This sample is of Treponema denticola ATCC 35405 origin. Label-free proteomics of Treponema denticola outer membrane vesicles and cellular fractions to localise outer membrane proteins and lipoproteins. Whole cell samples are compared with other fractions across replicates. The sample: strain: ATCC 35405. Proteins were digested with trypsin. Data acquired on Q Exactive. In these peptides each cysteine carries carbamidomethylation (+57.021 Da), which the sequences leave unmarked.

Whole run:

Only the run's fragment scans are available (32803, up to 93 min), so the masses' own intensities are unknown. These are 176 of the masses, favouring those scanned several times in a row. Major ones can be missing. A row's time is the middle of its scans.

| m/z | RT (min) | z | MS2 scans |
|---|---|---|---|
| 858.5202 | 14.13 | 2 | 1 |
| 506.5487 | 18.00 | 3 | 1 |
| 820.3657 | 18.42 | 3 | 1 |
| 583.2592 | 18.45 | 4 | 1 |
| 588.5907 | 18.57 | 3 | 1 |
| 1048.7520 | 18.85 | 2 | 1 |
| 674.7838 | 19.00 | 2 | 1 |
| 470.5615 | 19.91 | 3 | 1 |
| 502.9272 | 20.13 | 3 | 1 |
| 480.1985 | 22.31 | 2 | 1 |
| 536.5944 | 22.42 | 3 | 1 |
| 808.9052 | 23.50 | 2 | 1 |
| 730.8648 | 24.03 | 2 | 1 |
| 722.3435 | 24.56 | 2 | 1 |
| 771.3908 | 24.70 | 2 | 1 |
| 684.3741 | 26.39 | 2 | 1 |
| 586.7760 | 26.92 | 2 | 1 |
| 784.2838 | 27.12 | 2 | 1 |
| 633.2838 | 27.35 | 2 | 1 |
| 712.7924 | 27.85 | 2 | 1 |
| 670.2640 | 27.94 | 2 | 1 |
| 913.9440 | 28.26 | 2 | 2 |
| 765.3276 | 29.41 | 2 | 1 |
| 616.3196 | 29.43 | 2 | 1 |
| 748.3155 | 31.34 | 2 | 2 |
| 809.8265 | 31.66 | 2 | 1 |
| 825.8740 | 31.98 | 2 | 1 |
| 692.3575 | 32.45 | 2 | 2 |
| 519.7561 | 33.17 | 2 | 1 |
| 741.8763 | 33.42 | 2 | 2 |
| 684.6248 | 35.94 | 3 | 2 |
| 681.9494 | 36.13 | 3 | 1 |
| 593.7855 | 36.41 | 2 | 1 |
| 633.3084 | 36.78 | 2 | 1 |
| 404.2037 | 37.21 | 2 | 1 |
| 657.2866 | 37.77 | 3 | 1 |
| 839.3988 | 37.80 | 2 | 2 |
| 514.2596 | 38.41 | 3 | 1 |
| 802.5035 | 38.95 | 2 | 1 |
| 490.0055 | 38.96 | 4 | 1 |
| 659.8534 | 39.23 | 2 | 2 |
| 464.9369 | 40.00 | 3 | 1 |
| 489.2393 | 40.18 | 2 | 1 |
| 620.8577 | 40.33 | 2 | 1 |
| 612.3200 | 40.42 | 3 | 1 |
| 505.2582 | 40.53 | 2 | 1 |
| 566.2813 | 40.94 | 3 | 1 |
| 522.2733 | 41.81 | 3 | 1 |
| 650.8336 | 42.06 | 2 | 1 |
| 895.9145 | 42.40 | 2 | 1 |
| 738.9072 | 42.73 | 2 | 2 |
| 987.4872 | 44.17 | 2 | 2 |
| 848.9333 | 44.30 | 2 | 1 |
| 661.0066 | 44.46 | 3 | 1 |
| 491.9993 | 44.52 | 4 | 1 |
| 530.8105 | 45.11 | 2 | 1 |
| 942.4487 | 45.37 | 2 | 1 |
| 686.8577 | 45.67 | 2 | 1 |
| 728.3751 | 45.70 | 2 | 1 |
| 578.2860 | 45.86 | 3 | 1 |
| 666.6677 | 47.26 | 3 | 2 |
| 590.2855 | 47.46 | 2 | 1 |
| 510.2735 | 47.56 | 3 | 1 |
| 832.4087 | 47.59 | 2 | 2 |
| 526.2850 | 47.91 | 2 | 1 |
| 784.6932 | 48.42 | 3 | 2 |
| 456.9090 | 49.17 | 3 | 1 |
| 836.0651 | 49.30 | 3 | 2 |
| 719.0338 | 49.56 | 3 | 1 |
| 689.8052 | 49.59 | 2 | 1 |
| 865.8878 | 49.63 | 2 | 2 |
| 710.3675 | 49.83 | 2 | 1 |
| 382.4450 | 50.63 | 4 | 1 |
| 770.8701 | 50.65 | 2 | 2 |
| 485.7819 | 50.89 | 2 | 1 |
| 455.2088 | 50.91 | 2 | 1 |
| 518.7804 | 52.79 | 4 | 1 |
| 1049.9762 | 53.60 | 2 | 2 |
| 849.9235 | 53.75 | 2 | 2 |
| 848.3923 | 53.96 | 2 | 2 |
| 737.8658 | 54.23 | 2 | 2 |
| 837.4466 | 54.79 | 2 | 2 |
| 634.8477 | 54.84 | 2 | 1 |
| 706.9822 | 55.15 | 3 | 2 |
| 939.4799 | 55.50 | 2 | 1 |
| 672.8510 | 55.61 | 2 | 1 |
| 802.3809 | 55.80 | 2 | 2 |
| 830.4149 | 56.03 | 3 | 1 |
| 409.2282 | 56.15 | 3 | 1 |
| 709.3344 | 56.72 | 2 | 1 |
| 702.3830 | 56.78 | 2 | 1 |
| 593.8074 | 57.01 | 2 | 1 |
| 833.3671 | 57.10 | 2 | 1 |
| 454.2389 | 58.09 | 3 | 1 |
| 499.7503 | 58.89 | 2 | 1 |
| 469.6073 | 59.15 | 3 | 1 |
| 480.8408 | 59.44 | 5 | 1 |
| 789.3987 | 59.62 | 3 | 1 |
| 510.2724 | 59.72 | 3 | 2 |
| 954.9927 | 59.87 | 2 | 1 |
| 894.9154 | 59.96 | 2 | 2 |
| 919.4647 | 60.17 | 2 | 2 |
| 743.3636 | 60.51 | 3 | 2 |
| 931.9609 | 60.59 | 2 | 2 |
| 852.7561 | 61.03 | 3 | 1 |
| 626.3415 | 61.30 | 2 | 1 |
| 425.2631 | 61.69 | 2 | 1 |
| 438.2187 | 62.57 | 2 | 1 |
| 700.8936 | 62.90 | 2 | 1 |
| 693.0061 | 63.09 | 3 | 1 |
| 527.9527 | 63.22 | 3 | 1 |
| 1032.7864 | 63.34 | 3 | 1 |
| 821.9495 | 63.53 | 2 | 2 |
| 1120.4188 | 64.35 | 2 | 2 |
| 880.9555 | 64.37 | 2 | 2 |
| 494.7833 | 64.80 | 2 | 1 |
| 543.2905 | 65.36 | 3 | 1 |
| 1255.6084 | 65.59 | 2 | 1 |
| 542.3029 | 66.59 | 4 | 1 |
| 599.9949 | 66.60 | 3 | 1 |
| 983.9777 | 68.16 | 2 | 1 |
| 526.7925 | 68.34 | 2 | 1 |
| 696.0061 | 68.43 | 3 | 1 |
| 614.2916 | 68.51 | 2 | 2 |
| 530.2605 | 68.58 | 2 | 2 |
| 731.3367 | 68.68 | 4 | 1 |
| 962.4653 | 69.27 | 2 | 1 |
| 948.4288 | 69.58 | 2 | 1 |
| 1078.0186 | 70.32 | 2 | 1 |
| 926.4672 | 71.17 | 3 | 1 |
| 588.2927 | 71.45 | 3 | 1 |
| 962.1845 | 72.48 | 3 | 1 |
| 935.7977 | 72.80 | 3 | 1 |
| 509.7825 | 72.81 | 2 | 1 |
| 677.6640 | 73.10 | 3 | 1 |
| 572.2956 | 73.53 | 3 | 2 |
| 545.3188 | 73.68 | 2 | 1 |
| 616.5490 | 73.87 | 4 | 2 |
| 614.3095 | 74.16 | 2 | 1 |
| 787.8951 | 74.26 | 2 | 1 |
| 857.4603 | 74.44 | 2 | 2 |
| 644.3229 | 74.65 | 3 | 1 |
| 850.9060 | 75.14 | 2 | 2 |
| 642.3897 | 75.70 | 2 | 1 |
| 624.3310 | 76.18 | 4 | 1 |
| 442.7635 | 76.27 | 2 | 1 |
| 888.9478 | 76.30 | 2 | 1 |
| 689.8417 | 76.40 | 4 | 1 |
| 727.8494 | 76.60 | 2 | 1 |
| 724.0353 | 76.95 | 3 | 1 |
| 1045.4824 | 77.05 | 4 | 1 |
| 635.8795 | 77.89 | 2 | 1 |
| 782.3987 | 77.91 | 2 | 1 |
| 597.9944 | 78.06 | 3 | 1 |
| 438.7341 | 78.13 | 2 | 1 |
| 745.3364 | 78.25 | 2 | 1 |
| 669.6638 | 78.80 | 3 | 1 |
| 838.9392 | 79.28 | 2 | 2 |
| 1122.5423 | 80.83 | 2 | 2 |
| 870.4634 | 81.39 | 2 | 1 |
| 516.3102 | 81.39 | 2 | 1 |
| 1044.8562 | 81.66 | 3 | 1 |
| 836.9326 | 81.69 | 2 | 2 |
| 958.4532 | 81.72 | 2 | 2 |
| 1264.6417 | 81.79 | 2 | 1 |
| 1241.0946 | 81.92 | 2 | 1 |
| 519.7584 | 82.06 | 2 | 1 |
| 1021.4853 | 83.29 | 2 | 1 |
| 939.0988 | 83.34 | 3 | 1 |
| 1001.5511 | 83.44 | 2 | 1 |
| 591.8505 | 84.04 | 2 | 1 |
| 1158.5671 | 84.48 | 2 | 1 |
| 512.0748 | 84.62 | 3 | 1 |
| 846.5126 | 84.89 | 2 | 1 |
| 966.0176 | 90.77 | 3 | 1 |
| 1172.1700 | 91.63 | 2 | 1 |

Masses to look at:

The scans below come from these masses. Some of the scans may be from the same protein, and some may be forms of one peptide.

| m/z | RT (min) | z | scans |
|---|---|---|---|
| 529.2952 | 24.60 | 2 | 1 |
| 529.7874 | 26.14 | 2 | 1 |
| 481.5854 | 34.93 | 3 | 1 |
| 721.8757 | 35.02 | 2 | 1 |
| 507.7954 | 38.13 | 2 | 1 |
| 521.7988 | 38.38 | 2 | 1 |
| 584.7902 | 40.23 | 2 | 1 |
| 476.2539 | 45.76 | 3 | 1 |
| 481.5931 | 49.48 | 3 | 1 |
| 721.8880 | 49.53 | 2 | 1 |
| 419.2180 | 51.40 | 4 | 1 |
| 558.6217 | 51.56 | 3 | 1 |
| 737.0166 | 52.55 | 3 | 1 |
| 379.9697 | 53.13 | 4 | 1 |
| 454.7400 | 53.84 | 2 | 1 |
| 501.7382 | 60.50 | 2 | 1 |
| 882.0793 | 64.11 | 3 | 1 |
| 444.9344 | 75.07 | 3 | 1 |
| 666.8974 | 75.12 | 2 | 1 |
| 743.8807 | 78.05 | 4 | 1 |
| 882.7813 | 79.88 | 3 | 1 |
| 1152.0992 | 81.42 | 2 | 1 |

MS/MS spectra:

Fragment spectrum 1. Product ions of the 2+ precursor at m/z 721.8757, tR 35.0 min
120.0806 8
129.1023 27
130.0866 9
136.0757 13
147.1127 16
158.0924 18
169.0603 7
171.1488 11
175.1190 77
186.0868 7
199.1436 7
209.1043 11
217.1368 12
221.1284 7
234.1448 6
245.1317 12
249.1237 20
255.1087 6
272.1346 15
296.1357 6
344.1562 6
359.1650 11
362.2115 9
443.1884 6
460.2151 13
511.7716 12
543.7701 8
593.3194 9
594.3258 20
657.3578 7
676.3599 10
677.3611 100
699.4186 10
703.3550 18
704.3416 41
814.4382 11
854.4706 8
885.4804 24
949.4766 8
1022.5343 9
Sequence: VVSAHADTLGAM[+15.9949]VR
Estimated confidence: 0.90
Peak labels: y1 175.1190; y9 949.4766; y10++ 543.7701; b2 199.1436; b11 1022.5343; b11++ 511.7716; y1-NH3 158.0924; y7-CH4SO 699.4186; y8-CH4SO 814.4382; y9-CH4SO 885.4804; a2 171.1488; SAH internal 296.1357

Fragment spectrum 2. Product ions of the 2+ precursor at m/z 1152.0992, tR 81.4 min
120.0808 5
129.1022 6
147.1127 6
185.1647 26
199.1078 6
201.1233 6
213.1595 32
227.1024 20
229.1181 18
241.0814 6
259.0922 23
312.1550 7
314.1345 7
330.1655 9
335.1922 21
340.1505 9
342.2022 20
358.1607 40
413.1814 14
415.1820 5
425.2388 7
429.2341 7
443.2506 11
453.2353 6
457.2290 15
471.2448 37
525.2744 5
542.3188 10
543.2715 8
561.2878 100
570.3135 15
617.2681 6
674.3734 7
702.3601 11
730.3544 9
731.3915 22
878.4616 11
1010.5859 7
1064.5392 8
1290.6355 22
Sequence: IVEEVLTDLPEWFGLPESTK with an M+1 precursor
Estimated confidence: 0.99
Peak labels: y1 147.1127; y3 335.1922; y5 561.2878; y6 674.3734; y7 731.3915; y8 878.4616; y9 1064.5392; y11 1290.6355; y12++ 702.3601; b2 213.1595; b3 342.2022; b4 471.2448; b5 570.3135; y1-H2O 129.1022; y5-H2O 543.2715; b4-H2O 453.2353; a2 185.1647; a4 443.2506; a5 542.3188; PE-CO internal 199.1078; VE-CO internal 201.1233; PE internal 227.1024; VE internal 229.1181; EE-H2O internal 241.0814; EE internal 259.0922; LTD-H2O internal 312.1550; PES internal 314.1345; LTD internal 330.1655; VEE-H2O internal 340.1505; VEE internal 358.1607; PEW internal 413.1814; PEST internal 415.1820; VLTD internal 429.2341; VEEV internal 457.2290; PEWFG internal 617.2681; PEWFGL internal 730.3544; imm F 120.0808

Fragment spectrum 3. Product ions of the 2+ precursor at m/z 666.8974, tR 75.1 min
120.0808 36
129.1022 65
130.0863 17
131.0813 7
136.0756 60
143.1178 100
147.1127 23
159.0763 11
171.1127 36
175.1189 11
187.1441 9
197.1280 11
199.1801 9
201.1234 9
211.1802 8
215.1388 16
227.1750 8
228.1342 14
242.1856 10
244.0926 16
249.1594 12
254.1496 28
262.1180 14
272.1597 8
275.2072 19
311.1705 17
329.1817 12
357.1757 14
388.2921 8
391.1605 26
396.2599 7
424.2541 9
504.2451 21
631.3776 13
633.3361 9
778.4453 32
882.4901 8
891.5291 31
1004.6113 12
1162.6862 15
Sequence: GIGTLLFNELKK
Estimated confidence: 0.99
Peak labels: y1 147.1127; y2 275.2072; y3 388.2921; y5 631.3776; y6 778.4453; y7 891.5291; y8 1004.6113; y10 1162.6862; b2 171.1127; b3 228.1342; b4 329.1817; y1-H2O 129.1022; y1-NH3 130.0863; b4-H2O 311.1705; b5-H2O 424.2541; a2 143.1178; GT-CO internal 131.0813; GT internal 159.0763; TL-CO internal 187.1441; TL-H2O internal 197.1280; LL-CO internal 199.1801; TL internal 215.1388; LL internal 227.1750; LK internal 242.1856; NE internal 244.0926; IGT-H2O internal 254.1496; FN internal 262.1180; IGT internal 272.1597; NEL internal 357.1757; FNE internal 391.1605; LFNE internal 504.2451; imm F 120.0808

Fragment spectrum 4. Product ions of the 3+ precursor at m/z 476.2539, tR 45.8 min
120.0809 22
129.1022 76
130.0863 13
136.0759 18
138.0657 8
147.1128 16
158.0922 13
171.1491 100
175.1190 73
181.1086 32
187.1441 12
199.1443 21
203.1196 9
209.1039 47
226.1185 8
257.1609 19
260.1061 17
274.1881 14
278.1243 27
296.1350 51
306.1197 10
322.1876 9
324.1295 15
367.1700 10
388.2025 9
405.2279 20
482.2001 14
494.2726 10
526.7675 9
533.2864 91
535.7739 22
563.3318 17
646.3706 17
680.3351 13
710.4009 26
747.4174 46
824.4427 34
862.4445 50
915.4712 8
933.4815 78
Compared with scan 1, the neutral mass is about 16.00 Da lighter. Recurring here: that scan's b2 and y1. Shifted by that mass, divided by the ion's charge: scan 1's y9 to 933.4815, y10++ to 535.7739.
Sequence: VVSAHADTLGAMVR
Estimated confidence: 0.99
Peak labels: y1 175.1190; y2 274.1881; y3 405.2279; y3++ 203.1196; y5 533.2864; y6 646.3706; y7 747.4174; y8 862.4445; y9 933.4815; y10++ 535.7739; b2 199.1443; b5 494.2726; b7 680.3351; y1-NH3 158.0922; y2-NH3 257.1609; y3-NH3 388.2025; y9-H2O 915.4712; y10-H2O++ 526.7675; a2 171.1491; AH-CO internal 181.1086; AH internal 209.1039; GAM internal 260.1061; SAH-H2O internal 278.1243; SAH internal 296.1350; HAD internal 324.1295; SAHA internal 367.1700

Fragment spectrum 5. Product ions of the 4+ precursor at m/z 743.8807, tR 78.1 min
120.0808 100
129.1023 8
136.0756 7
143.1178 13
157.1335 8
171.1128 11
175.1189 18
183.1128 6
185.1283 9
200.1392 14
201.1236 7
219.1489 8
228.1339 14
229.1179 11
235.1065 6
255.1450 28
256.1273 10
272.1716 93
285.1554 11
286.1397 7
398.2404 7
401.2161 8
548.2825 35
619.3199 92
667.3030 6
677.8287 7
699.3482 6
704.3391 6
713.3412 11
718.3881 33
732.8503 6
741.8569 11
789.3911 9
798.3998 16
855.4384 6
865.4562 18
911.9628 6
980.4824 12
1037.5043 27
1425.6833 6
Sequence: LDAETHSKEETLALGINIGDFVAFEPR
Estimated confidence: 0.99
Peak labels: y1 175.1189; y2 272.1716; y3 401.2161; y4 548.2825; y5 619.3199; y6 718.3881; y7 865.4562; y8 980.4824; y9 1037.5043; b2 229.1179; b6 667.3030; b12++ 677.8287; b13 1425.6833; b13++ 713.3412; b15++ 798.3998; b17++ 911.9628; y2-NH3 255.1450; b13-H2O++ 704.3391; b15-H2O++ 789.3911; a2 201.1236; LG-CO internal 143.1178; LA-CO internal 157.1335; LG internal 171.1128; LA internal 185.1283; IN-CO internal 200.1392; IN internal 228.1339; GIN internal 285.1554; IGD internal 286.1397; LGIN internal 398.2404; imm F 120.0808

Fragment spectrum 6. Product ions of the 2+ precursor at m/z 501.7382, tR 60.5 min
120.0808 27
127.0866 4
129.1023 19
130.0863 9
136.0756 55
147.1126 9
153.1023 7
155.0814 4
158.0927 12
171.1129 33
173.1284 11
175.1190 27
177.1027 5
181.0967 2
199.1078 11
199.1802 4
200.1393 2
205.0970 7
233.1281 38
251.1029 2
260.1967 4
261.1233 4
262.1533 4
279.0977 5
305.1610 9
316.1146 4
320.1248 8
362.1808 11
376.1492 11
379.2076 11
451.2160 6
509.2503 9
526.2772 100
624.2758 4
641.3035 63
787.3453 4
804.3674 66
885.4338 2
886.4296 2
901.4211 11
Sequence: TPYDFGFR
Estimated confidence: 0.99
Peak labels: y1 175.1190; y3 379.2076; y4 526.2772; y5 641.3035; y6 804.3674; y7 901.4211; y7++ 451.2160; b2 199.1078; y1-NH3 158.0927; y2-NH3 305.1610; y3-NH3 362.1808; y4-NH3 509.2503; y6-NH3 787.3453; b2-H2O 181.0967; a2 171.1129; FG-CO internal 177.1027; FG internal 205.0970; PY-CO internal 233.1281; YD-CO internal 251.1029; PY internal 261.1233; YD internal 279.0977; DFG internal 320.1248; PYD internal 376.1492; imm F 120.0808; imm Y 136.0756

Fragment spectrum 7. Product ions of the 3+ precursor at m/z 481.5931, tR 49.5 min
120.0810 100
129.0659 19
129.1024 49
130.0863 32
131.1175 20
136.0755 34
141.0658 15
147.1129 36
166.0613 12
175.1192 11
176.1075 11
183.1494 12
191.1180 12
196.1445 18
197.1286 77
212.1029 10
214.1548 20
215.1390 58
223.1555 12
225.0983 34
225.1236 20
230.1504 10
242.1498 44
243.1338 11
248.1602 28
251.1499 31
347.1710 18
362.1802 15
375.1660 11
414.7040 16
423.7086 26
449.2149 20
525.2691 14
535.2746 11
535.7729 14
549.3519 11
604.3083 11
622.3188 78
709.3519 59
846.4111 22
Sequence: ELLQIHSPGGYTK
Estimated confidence: 0.99
Peak labels: y1 147.1129; y2 248.1602; y5 525.2691; y6 622.3188; y7 709.3519; y8 846.4111; y8++ 423.7086; b2 243.1338; y1-H2O 129.1024; y1-NH3 130.0863; y2-H2O 230.1504; y6-H2O 604.3083; y8-H2O++ 414.7040; y10-H2O++ 535.2746; b2-H2O 225.1236; a2 215.1390; PGG internal 212.1029; LQ-CO internal 214.1548; IH-CO internal 223.1555; HS internal 225.0983; LQ internal 242.1498; IH internal 251.1499; PGGY internal 375.1660; imm Y 136.0755; y10-H2O++ M+1 535.7729

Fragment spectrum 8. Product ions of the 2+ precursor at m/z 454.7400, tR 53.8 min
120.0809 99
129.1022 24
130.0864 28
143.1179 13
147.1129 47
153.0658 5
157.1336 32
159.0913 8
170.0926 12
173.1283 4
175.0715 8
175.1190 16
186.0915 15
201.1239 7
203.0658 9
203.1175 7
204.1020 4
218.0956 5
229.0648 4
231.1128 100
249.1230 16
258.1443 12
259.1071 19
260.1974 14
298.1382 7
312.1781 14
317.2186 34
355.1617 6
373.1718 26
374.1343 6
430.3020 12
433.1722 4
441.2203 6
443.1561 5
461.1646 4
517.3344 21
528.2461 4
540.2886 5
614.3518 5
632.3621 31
Sequence: EFDSLGIK
Estimated confidence: 0.99
Peak labels: y1 147.1129; y2 260.1974; y3 317.2186; y4 430.3020; y5 517.3344; y6 632.3621; y1-H2O 129.1022; y1-NH3 130.0864; y6-H2O 614.3518; b2-H2O 259.1071; b3-H2O 374.1343; b4-H2O 461.1646; a2 249.1230; SL-CO internal 173.1283; DS-CO internal 175.0715; SL internal 201.1239; DS internal 203.0658; SLG internal 258.1443; DSLG internal 373.1718; imm F 120.0809

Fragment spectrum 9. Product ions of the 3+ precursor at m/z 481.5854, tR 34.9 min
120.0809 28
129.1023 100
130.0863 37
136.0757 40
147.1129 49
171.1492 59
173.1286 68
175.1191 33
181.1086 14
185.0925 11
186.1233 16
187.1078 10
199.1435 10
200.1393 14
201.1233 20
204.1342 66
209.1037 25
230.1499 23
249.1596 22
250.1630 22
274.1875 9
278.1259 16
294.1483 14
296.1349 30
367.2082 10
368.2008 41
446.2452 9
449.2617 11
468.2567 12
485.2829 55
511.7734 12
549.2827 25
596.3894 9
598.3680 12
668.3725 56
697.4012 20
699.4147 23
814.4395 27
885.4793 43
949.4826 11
The same neutral mass as scan 1, at another charge and at about the same time. Shared peaks include scan 1's b2, b11++, y1 and y9.
Sequence: VVSAHADTLGAM[+15.9949]VR
Estimated confidence: 0.90
Peak labels: y1 175.1191; y2 274.1875; y5 549.2827; y9 949.4826; b2 199.1435; b11++ 511.7734; y5-CH4SO 485.2829; y6-CH4SO 598.3680; y7-CH4SO 699.4147; y8-CH4SO 814.4395; y9-CH4SO 885.4793; a2 171.1492

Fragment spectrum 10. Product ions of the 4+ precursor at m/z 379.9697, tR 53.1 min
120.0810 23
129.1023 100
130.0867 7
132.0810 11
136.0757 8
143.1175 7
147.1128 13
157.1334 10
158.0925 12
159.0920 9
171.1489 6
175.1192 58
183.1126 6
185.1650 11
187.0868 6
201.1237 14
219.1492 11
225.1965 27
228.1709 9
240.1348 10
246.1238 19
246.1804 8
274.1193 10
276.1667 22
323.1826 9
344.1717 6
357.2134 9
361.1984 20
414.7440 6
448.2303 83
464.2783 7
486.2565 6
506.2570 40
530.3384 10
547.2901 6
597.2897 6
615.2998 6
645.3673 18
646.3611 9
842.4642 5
Sequence: no confident match

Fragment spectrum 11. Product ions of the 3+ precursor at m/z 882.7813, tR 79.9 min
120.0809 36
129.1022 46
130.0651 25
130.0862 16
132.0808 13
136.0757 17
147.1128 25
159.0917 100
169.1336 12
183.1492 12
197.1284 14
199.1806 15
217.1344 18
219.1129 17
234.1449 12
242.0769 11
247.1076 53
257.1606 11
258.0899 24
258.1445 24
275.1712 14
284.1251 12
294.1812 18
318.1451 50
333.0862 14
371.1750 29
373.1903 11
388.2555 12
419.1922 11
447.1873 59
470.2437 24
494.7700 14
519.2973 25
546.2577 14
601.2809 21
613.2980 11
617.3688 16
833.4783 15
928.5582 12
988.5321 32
Sequence: KLEVFPTLWDEWNPCLVMIQK
Estimated confidence: 0.90
Peak labels: y1 147.1128; y2 275.1712; y3 388.2555; y4 519.2973; y8 988.5321; y8++ 494.7700; b5 617.3688; b8 928.5582; y1-H2O 129.1022; y1-NH3 130.0862; y2-H2O 257.1606; y2-NH3 258.1445; PCL internal 371.1750; CLV internal 373.1903; PCLV internal 470.2437; PCLVM internal 601.2809; PTLWD internal 613.2980; imm F 120.0809; imm W 159.0917

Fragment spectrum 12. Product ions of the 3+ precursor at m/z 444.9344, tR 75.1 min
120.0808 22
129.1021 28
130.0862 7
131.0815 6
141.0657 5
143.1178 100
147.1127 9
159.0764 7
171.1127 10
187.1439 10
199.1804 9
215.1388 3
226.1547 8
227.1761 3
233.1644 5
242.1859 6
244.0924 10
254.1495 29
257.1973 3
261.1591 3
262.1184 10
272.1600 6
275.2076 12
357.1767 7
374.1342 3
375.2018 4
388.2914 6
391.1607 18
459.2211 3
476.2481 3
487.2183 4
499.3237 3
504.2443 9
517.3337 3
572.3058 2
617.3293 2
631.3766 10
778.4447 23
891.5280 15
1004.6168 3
The same neutral mass as scan 3, at another charge and at about the same time. Recurring here: scan 3's b2, y1, y2, y3, y5, y6, y7 and y8.
Sequence: GIGTLLFNELKK
Estimated confidence: 0.95
Peak labels: y1 147.1127; y2 275.2076; y3 388.2914; y4 517.3337; y5 631.3766; y6 778.4447; y7 891.5280; y8 1004.6168; b2 171.1127; y1-H2O 129.1021; y1-NH3 130.0862; y2-H2O 257.1973; y4-H2O 499.3237; a2 143.1178; GT-CO internal 131.0815; GT-H2O internal 141.0657; GT internal 159.0764; TL-CO internal 187.1439; LL-CO internal 199.1804; TL internal 215.1388; LL internal 227.1761; LF-CO internal 233.1644; LK internal 242.1859; NE internal 244.0924; IGT-H2O internal 254.1495; LF internal 261.1591; FN internal 262.1184; IGT internal 272.1600; NEL internal 357.1767; LFN internal 375.2018; FNE internal 391.1607; LFNE internal 504.2443; imm F 120.0808

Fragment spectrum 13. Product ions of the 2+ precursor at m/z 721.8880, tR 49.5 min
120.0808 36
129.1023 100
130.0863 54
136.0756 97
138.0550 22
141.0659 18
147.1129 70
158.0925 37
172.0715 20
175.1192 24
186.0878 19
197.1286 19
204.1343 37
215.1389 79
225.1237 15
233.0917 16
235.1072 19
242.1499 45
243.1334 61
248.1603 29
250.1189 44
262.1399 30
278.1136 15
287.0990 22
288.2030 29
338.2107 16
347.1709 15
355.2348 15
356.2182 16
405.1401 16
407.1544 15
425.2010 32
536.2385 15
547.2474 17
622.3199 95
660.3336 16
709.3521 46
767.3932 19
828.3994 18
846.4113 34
The same neutral mass as scan 7, at another charge and at about the same time. Recurring here: scan 7's b2, y1, y2, y6, y7 and y8.
Sequence: ELLQIHSPGGYTK
Estimated confidence: 0.99
Peak labels: y1 147.1129; y2 248.1603; y6 622.3199; y7 709.3521; y8 846.4113; b2 243.1334; b3 356.2182; y1-H2O 129.1023; y1-NH3 130.0863; y8-H2O 828.3994; b2-H2O 225.1237; b3-H2O 338.2107; a2 215.1389; LQ internal 242.1499; GGY internal 278.1136; LLQ internal 355.2348; imm Y 136.0756

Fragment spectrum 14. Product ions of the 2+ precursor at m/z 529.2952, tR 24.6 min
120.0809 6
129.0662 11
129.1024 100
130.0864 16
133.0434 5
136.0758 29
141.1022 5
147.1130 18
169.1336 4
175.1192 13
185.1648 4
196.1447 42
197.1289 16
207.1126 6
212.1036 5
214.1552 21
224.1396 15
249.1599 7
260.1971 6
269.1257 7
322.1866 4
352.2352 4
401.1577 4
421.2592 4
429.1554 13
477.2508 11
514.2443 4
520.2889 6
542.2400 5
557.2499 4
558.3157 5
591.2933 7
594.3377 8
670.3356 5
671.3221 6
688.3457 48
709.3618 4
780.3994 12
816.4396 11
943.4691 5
Sequence: QIKPNGCLK
Estimated confidence: 0.99
Peak labels: y1 147.1130; y2 260.1971; y4 477.2508; y5 591.2933; y6 688.3457; y7 816.4396; y1-H2O 129.1024; y1-NH3 130.0864; y6-NH3 671.3221; b2-H2O 224.1396; b3-H2O 352.2352; a2 214.1552; parent-H2O++ 520.2889; PNG internal 269.1257; PNGC internal 429.1554; PNGCL internal 542.2400; imm C(cam) 133.0434

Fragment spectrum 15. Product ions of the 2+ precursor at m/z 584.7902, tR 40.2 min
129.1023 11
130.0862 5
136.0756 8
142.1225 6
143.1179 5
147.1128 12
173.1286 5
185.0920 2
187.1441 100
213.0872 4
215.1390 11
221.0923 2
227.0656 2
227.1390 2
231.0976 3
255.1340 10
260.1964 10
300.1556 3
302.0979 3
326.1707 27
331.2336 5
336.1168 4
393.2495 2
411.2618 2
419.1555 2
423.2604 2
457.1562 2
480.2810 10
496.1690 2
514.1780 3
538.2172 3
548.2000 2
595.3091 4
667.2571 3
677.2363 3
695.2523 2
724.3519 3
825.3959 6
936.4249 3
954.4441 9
Sequence: TIETEDGYIK
Estimated confidence: 0.99
Peak labels: y1 147.1128; y2 260.1964; y3 423.2604; y4 480.2810; y5 595.3091; y6 724.3519; y7 825.3959; y8 954.4441; b2 215.1390; y1-H2O 129.1023; y1-NH3 130.0862; y8-H2O 936.4249; b3-H2O 326.1707; a2 187.1441; ET-H2O internal 213.0872; GY internal 221.0923; ET internal 231.0976; EDG internal 302.0979; DGY internal 336.1168; imm Y 136.0756

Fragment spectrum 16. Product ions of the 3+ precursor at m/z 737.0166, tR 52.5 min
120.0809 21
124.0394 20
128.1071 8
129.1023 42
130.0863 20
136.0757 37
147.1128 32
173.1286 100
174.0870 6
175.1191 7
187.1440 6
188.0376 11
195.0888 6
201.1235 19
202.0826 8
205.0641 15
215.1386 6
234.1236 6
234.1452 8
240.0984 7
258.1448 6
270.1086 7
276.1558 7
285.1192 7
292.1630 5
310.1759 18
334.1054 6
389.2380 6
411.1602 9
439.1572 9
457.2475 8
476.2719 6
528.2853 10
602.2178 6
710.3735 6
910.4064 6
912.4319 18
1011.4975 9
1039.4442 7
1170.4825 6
Sequence: TVDEGHYKEYDQTIAFYK with an M+2 precursor
Estimated confidence: 0.90
Peak labels: y1 147.1128; y2 310.1759; y3 457.2475; y4 528.2853; b2 201.1235; y1-H2O 129.1023; y1-NH3 130.0863; y2-H2O 292.1630; a2 173.1286; TI-CO internal 187.1440; GH internal 195.0888; TI internal 215.1386; KE internal 258.1448; DEGH internal 439.1572; imm F 120.0809; imm Y 136.0757

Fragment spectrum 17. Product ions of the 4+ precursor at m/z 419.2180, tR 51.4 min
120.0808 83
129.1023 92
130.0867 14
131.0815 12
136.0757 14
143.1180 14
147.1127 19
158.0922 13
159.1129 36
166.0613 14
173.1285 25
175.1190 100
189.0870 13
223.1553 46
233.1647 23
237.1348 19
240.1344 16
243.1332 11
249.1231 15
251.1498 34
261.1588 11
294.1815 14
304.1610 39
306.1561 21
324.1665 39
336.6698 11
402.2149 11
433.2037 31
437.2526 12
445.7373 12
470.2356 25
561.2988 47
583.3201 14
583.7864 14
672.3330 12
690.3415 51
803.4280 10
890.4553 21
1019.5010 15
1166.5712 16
Sequence: ASVHIFESIEKEER
Estimated confidence: 0.99
Peak labels: y1 175.1190; y2 304.1610; y3 433.2037; y4 561.2988; y5 690.3415; y6 803.4280; y6++ 402.2149; y7 890.4553; y7++ 445.7373; y8 1019.5010; y9 1166.5712; y9++ 583.7864; y1-NH3 158.0922; y5-H2O 672.3330; y5-H2O++ 336.6698; b3-H2O 240.1344; a2 131.0815; HI-CO internal 223.1553; IF-CO internal 233.1647; VH internal 237.1348; IE internal 243.1332; HI internal 251.1498; IF internal 261.1588; SVH-H2O internal 306.1561; SVH internal 324.1665; SVHI internal 437.2526; imm F 120.0808

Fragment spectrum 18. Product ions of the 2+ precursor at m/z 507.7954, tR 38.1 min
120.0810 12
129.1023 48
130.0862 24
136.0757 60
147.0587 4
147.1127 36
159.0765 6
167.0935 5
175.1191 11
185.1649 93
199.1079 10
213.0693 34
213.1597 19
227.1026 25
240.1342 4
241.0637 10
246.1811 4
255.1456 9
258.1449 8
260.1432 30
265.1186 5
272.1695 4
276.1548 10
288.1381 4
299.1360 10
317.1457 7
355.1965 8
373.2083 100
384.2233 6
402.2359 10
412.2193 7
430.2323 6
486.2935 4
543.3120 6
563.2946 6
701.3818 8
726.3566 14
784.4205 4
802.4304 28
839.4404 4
Sequence: VITGTGLPEK
Estimated confidence: 0.99
Peak labels: y1 147.1127; y2 276.1548; y3 373.2083; y4 486.2935; y5 543.3120; y7 701.3818; y8 802.4304; b2 213.1597; y1-H2O 129.1023; y1-NH3 130.0862; y2-H2O 258.1449; y3-H2O 355.1965; y8-H2O 784.4205; a2 185.1649; TG internal 159.0765; PE-CO internal 199.1079; PE internal 227.1026; TGTG internal 317.1457

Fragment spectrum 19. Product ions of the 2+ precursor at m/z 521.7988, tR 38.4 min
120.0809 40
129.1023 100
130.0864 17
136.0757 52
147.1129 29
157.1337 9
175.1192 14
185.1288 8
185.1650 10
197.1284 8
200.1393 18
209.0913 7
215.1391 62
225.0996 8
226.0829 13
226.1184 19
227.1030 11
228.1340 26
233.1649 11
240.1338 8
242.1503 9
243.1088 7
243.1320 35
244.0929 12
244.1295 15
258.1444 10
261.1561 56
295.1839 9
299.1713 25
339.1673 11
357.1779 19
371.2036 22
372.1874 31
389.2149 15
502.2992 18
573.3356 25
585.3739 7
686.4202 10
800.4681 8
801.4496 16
Sequence: LENLAIQNK
Estimated confidence: 0.99
Peak labels: y1 147.1129; y2 261.1561; y3 389.2149; y4 502.2992; y5 573.3356; y6 686.4202; y7 800.4681; b2 243.1320; b3 357.1779; y1-H2O 129.1023; y1-NH3 130.0864; y2-NH3 244.1295; y3-H2O 371.2036; y3-NH3 372.1874; b3-H2O 339.1673; a2 215.1391; LA-CO internal 157.1337; LA internal 185.1288; NL-CO internal 200.1393; EN-H2O internal 226.0829; NL internal 228.1340; IQ internal 242.1503; QN internal 243.1088; EN internal 244.0929; NLA internal 299.1713

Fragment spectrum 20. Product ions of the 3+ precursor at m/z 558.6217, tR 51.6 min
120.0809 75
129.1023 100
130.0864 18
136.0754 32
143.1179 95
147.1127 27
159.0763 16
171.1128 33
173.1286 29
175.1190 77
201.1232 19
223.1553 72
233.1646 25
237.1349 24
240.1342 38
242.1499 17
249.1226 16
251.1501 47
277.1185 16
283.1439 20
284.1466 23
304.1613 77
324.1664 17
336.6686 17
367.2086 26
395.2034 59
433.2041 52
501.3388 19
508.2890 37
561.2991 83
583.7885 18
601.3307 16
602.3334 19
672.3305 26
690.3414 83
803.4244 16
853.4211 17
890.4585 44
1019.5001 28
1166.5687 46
Same neutral mass as scan 17, at another charge and at about the same time. Shared peaks include scan 17's y3, y4, y5, y6, y7, y8, y9 and y9++.
Sequence: ASVHIFESIEKEER
Estimated confidence: 0.99
Peak labels: y1 175.1190; y2 304.1613; y3 433.2041; y4 561.2991; y5 690.3414; y6 803.4244; y7 890.4585; y8 1019.5001; y9 1166.5687; y9++ 583.7885; b2 159.0763; b4 395.2034; b5 508.2890; y5-H2O 672.3305; y5-H2O++ 336.6686; b3-H2O 240.1342; b8-H2O 853.4211; a4 367.2086; SI-CO internal 173.1286; SI internal 201.1232; HI-CO internal 223.1553; VH internal 237.1349; FE-CO internal 249.1226; HI internal 251.1501; FE internal 277.1185; SVH internal 324.1664; imm F 120.0809

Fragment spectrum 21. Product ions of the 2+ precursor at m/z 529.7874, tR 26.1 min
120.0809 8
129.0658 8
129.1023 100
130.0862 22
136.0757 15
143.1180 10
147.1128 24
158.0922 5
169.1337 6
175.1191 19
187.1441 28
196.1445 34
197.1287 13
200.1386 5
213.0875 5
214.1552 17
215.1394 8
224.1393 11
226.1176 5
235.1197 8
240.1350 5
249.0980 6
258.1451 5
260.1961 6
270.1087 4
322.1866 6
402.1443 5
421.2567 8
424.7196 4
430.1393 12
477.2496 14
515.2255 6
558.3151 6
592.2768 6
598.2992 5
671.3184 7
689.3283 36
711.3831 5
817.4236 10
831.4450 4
Compared with scan 14, the neutral mass is about 0.98 Da heavier. The peaks in common include that scan's y1, y2 and y4. Shifted by that mass: scan 14's y5 to 592.2768, y6 to 689.3283, y7 to 817.4236.
Sequence: QIKPN[+0.9840]GCLK
Estimated confidence: 0.99
Peak labels: y1 147.1128; y2 260.1961; y4 477.2496; y5 592.2768; y6 689.3283; y7 817.4236; y1-H2O 129.1023; y1-NH3 130.0862; b2-H2O 224.1393; a2 214.1552; PN[+0.9840]G internal 270.1087; PN[+0.9840]GC internal 430.1393

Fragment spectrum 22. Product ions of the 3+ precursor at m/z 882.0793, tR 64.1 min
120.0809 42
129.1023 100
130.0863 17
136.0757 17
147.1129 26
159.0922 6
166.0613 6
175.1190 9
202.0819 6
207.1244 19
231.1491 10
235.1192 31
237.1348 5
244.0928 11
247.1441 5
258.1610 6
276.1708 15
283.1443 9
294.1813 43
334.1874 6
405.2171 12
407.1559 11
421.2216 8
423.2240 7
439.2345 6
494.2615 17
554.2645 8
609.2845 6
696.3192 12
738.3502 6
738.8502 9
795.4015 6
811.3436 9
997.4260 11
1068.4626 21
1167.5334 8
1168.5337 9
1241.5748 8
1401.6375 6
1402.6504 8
Sequence: unidentified

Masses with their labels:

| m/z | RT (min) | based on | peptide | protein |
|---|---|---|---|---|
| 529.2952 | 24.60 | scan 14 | QIKPNGCLK | Uncharacterized protein (Q73RR8) |
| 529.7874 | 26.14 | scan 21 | QIKPN[+0.9840]GCLK | Uncharacterized protein (Q73RR8) |
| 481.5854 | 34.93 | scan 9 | VVSAHADTLGAM[+15.9949]VR | Uncharacterized protein (Q73RR8) |
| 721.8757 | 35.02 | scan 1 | VVSAHADTLGAM[+15.9949]VR | Uncharacterized protein (Q73RR8) |
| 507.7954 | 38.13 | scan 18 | VITGTGLPEK | Uncharacterized protein (Q73RR8) |
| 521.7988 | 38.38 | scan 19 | LENLAIQNK | Uncharacterized protein (Q73RR8) |
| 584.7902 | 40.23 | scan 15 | TIETEDGYIK | Uncharacterized protein (Q73RR8) |
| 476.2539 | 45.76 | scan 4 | VVSAHADTLGAMVR | Uncharacterized protein (Q73RR8) |
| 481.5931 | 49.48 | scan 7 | ELLQIHSPGGYTK | Uncharacterized protein (Q73RR8) |
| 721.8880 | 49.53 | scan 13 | ELLQIHSPGGYTK | Uncharacterized protein (Q73RR8) |
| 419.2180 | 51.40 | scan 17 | ASVHIFESIEKEER | Uncharacterized protein (Q73RR8) |
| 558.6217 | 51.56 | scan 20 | ASVHIFESIEKEER | Uncharacterized protein (Q73RR8) |
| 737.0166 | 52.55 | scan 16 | TVDEGHYKEYDQTIAFYK with an M+2 precursor | Acetyltransferase, GNAT family (Q73J28) |
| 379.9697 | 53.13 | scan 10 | unassigned | - |
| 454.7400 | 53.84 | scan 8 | EFDSLGIK | Uncharacterized protein (Q73RR8) |
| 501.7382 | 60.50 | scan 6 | TPYDFGFR | Uncharacterized protein (Q73RR8) |
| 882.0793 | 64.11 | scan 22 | unassigned | - |
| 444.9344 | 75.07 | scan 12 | GIGTLLFNELKK | Acetyltransferase, GNAT family (Q73J28) |
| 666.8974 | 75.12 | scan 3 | GIGTLLFNELKK | Acetyltransferase, GNAT family (Q73J28) |
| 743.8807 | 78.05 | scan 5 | LDAETHSKEETLALGINIGDFVAFEPR | Uncharacterized protein (Q73RR8) |
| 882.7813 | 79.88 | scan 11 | KLEVFPTLWDEWNPCLVMIQK | Acetyltransferase, GNAT family (Q73J28) |
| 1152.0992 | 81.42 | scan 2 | IVEEVLTDLPEWFGLPESTK with an M+1 precursor | Acetyltransferase, GNAT family (Q73J28) |

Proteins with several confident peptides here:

- Scans 1, 4, 5, 6, 7, 8, 9, 13, 14, 15, 17, 18, 19, 20 and 21: 10 peptides of Uncharacterized protein (TDE_0017, Q73RR8). These scans cover residues 12-24, 33-40, 63-85, 111-134, 143-179, 262-269 and 272-280 of its 342 residues.
- Scans 2, 3, 11, 12 and 16: 4 peptides of Acetyltransferase, GNAT family (TDE_2748, Q73J28). These scans cover residues 16-35, 84-95, 108-125 and 131-151 of its 152 residues.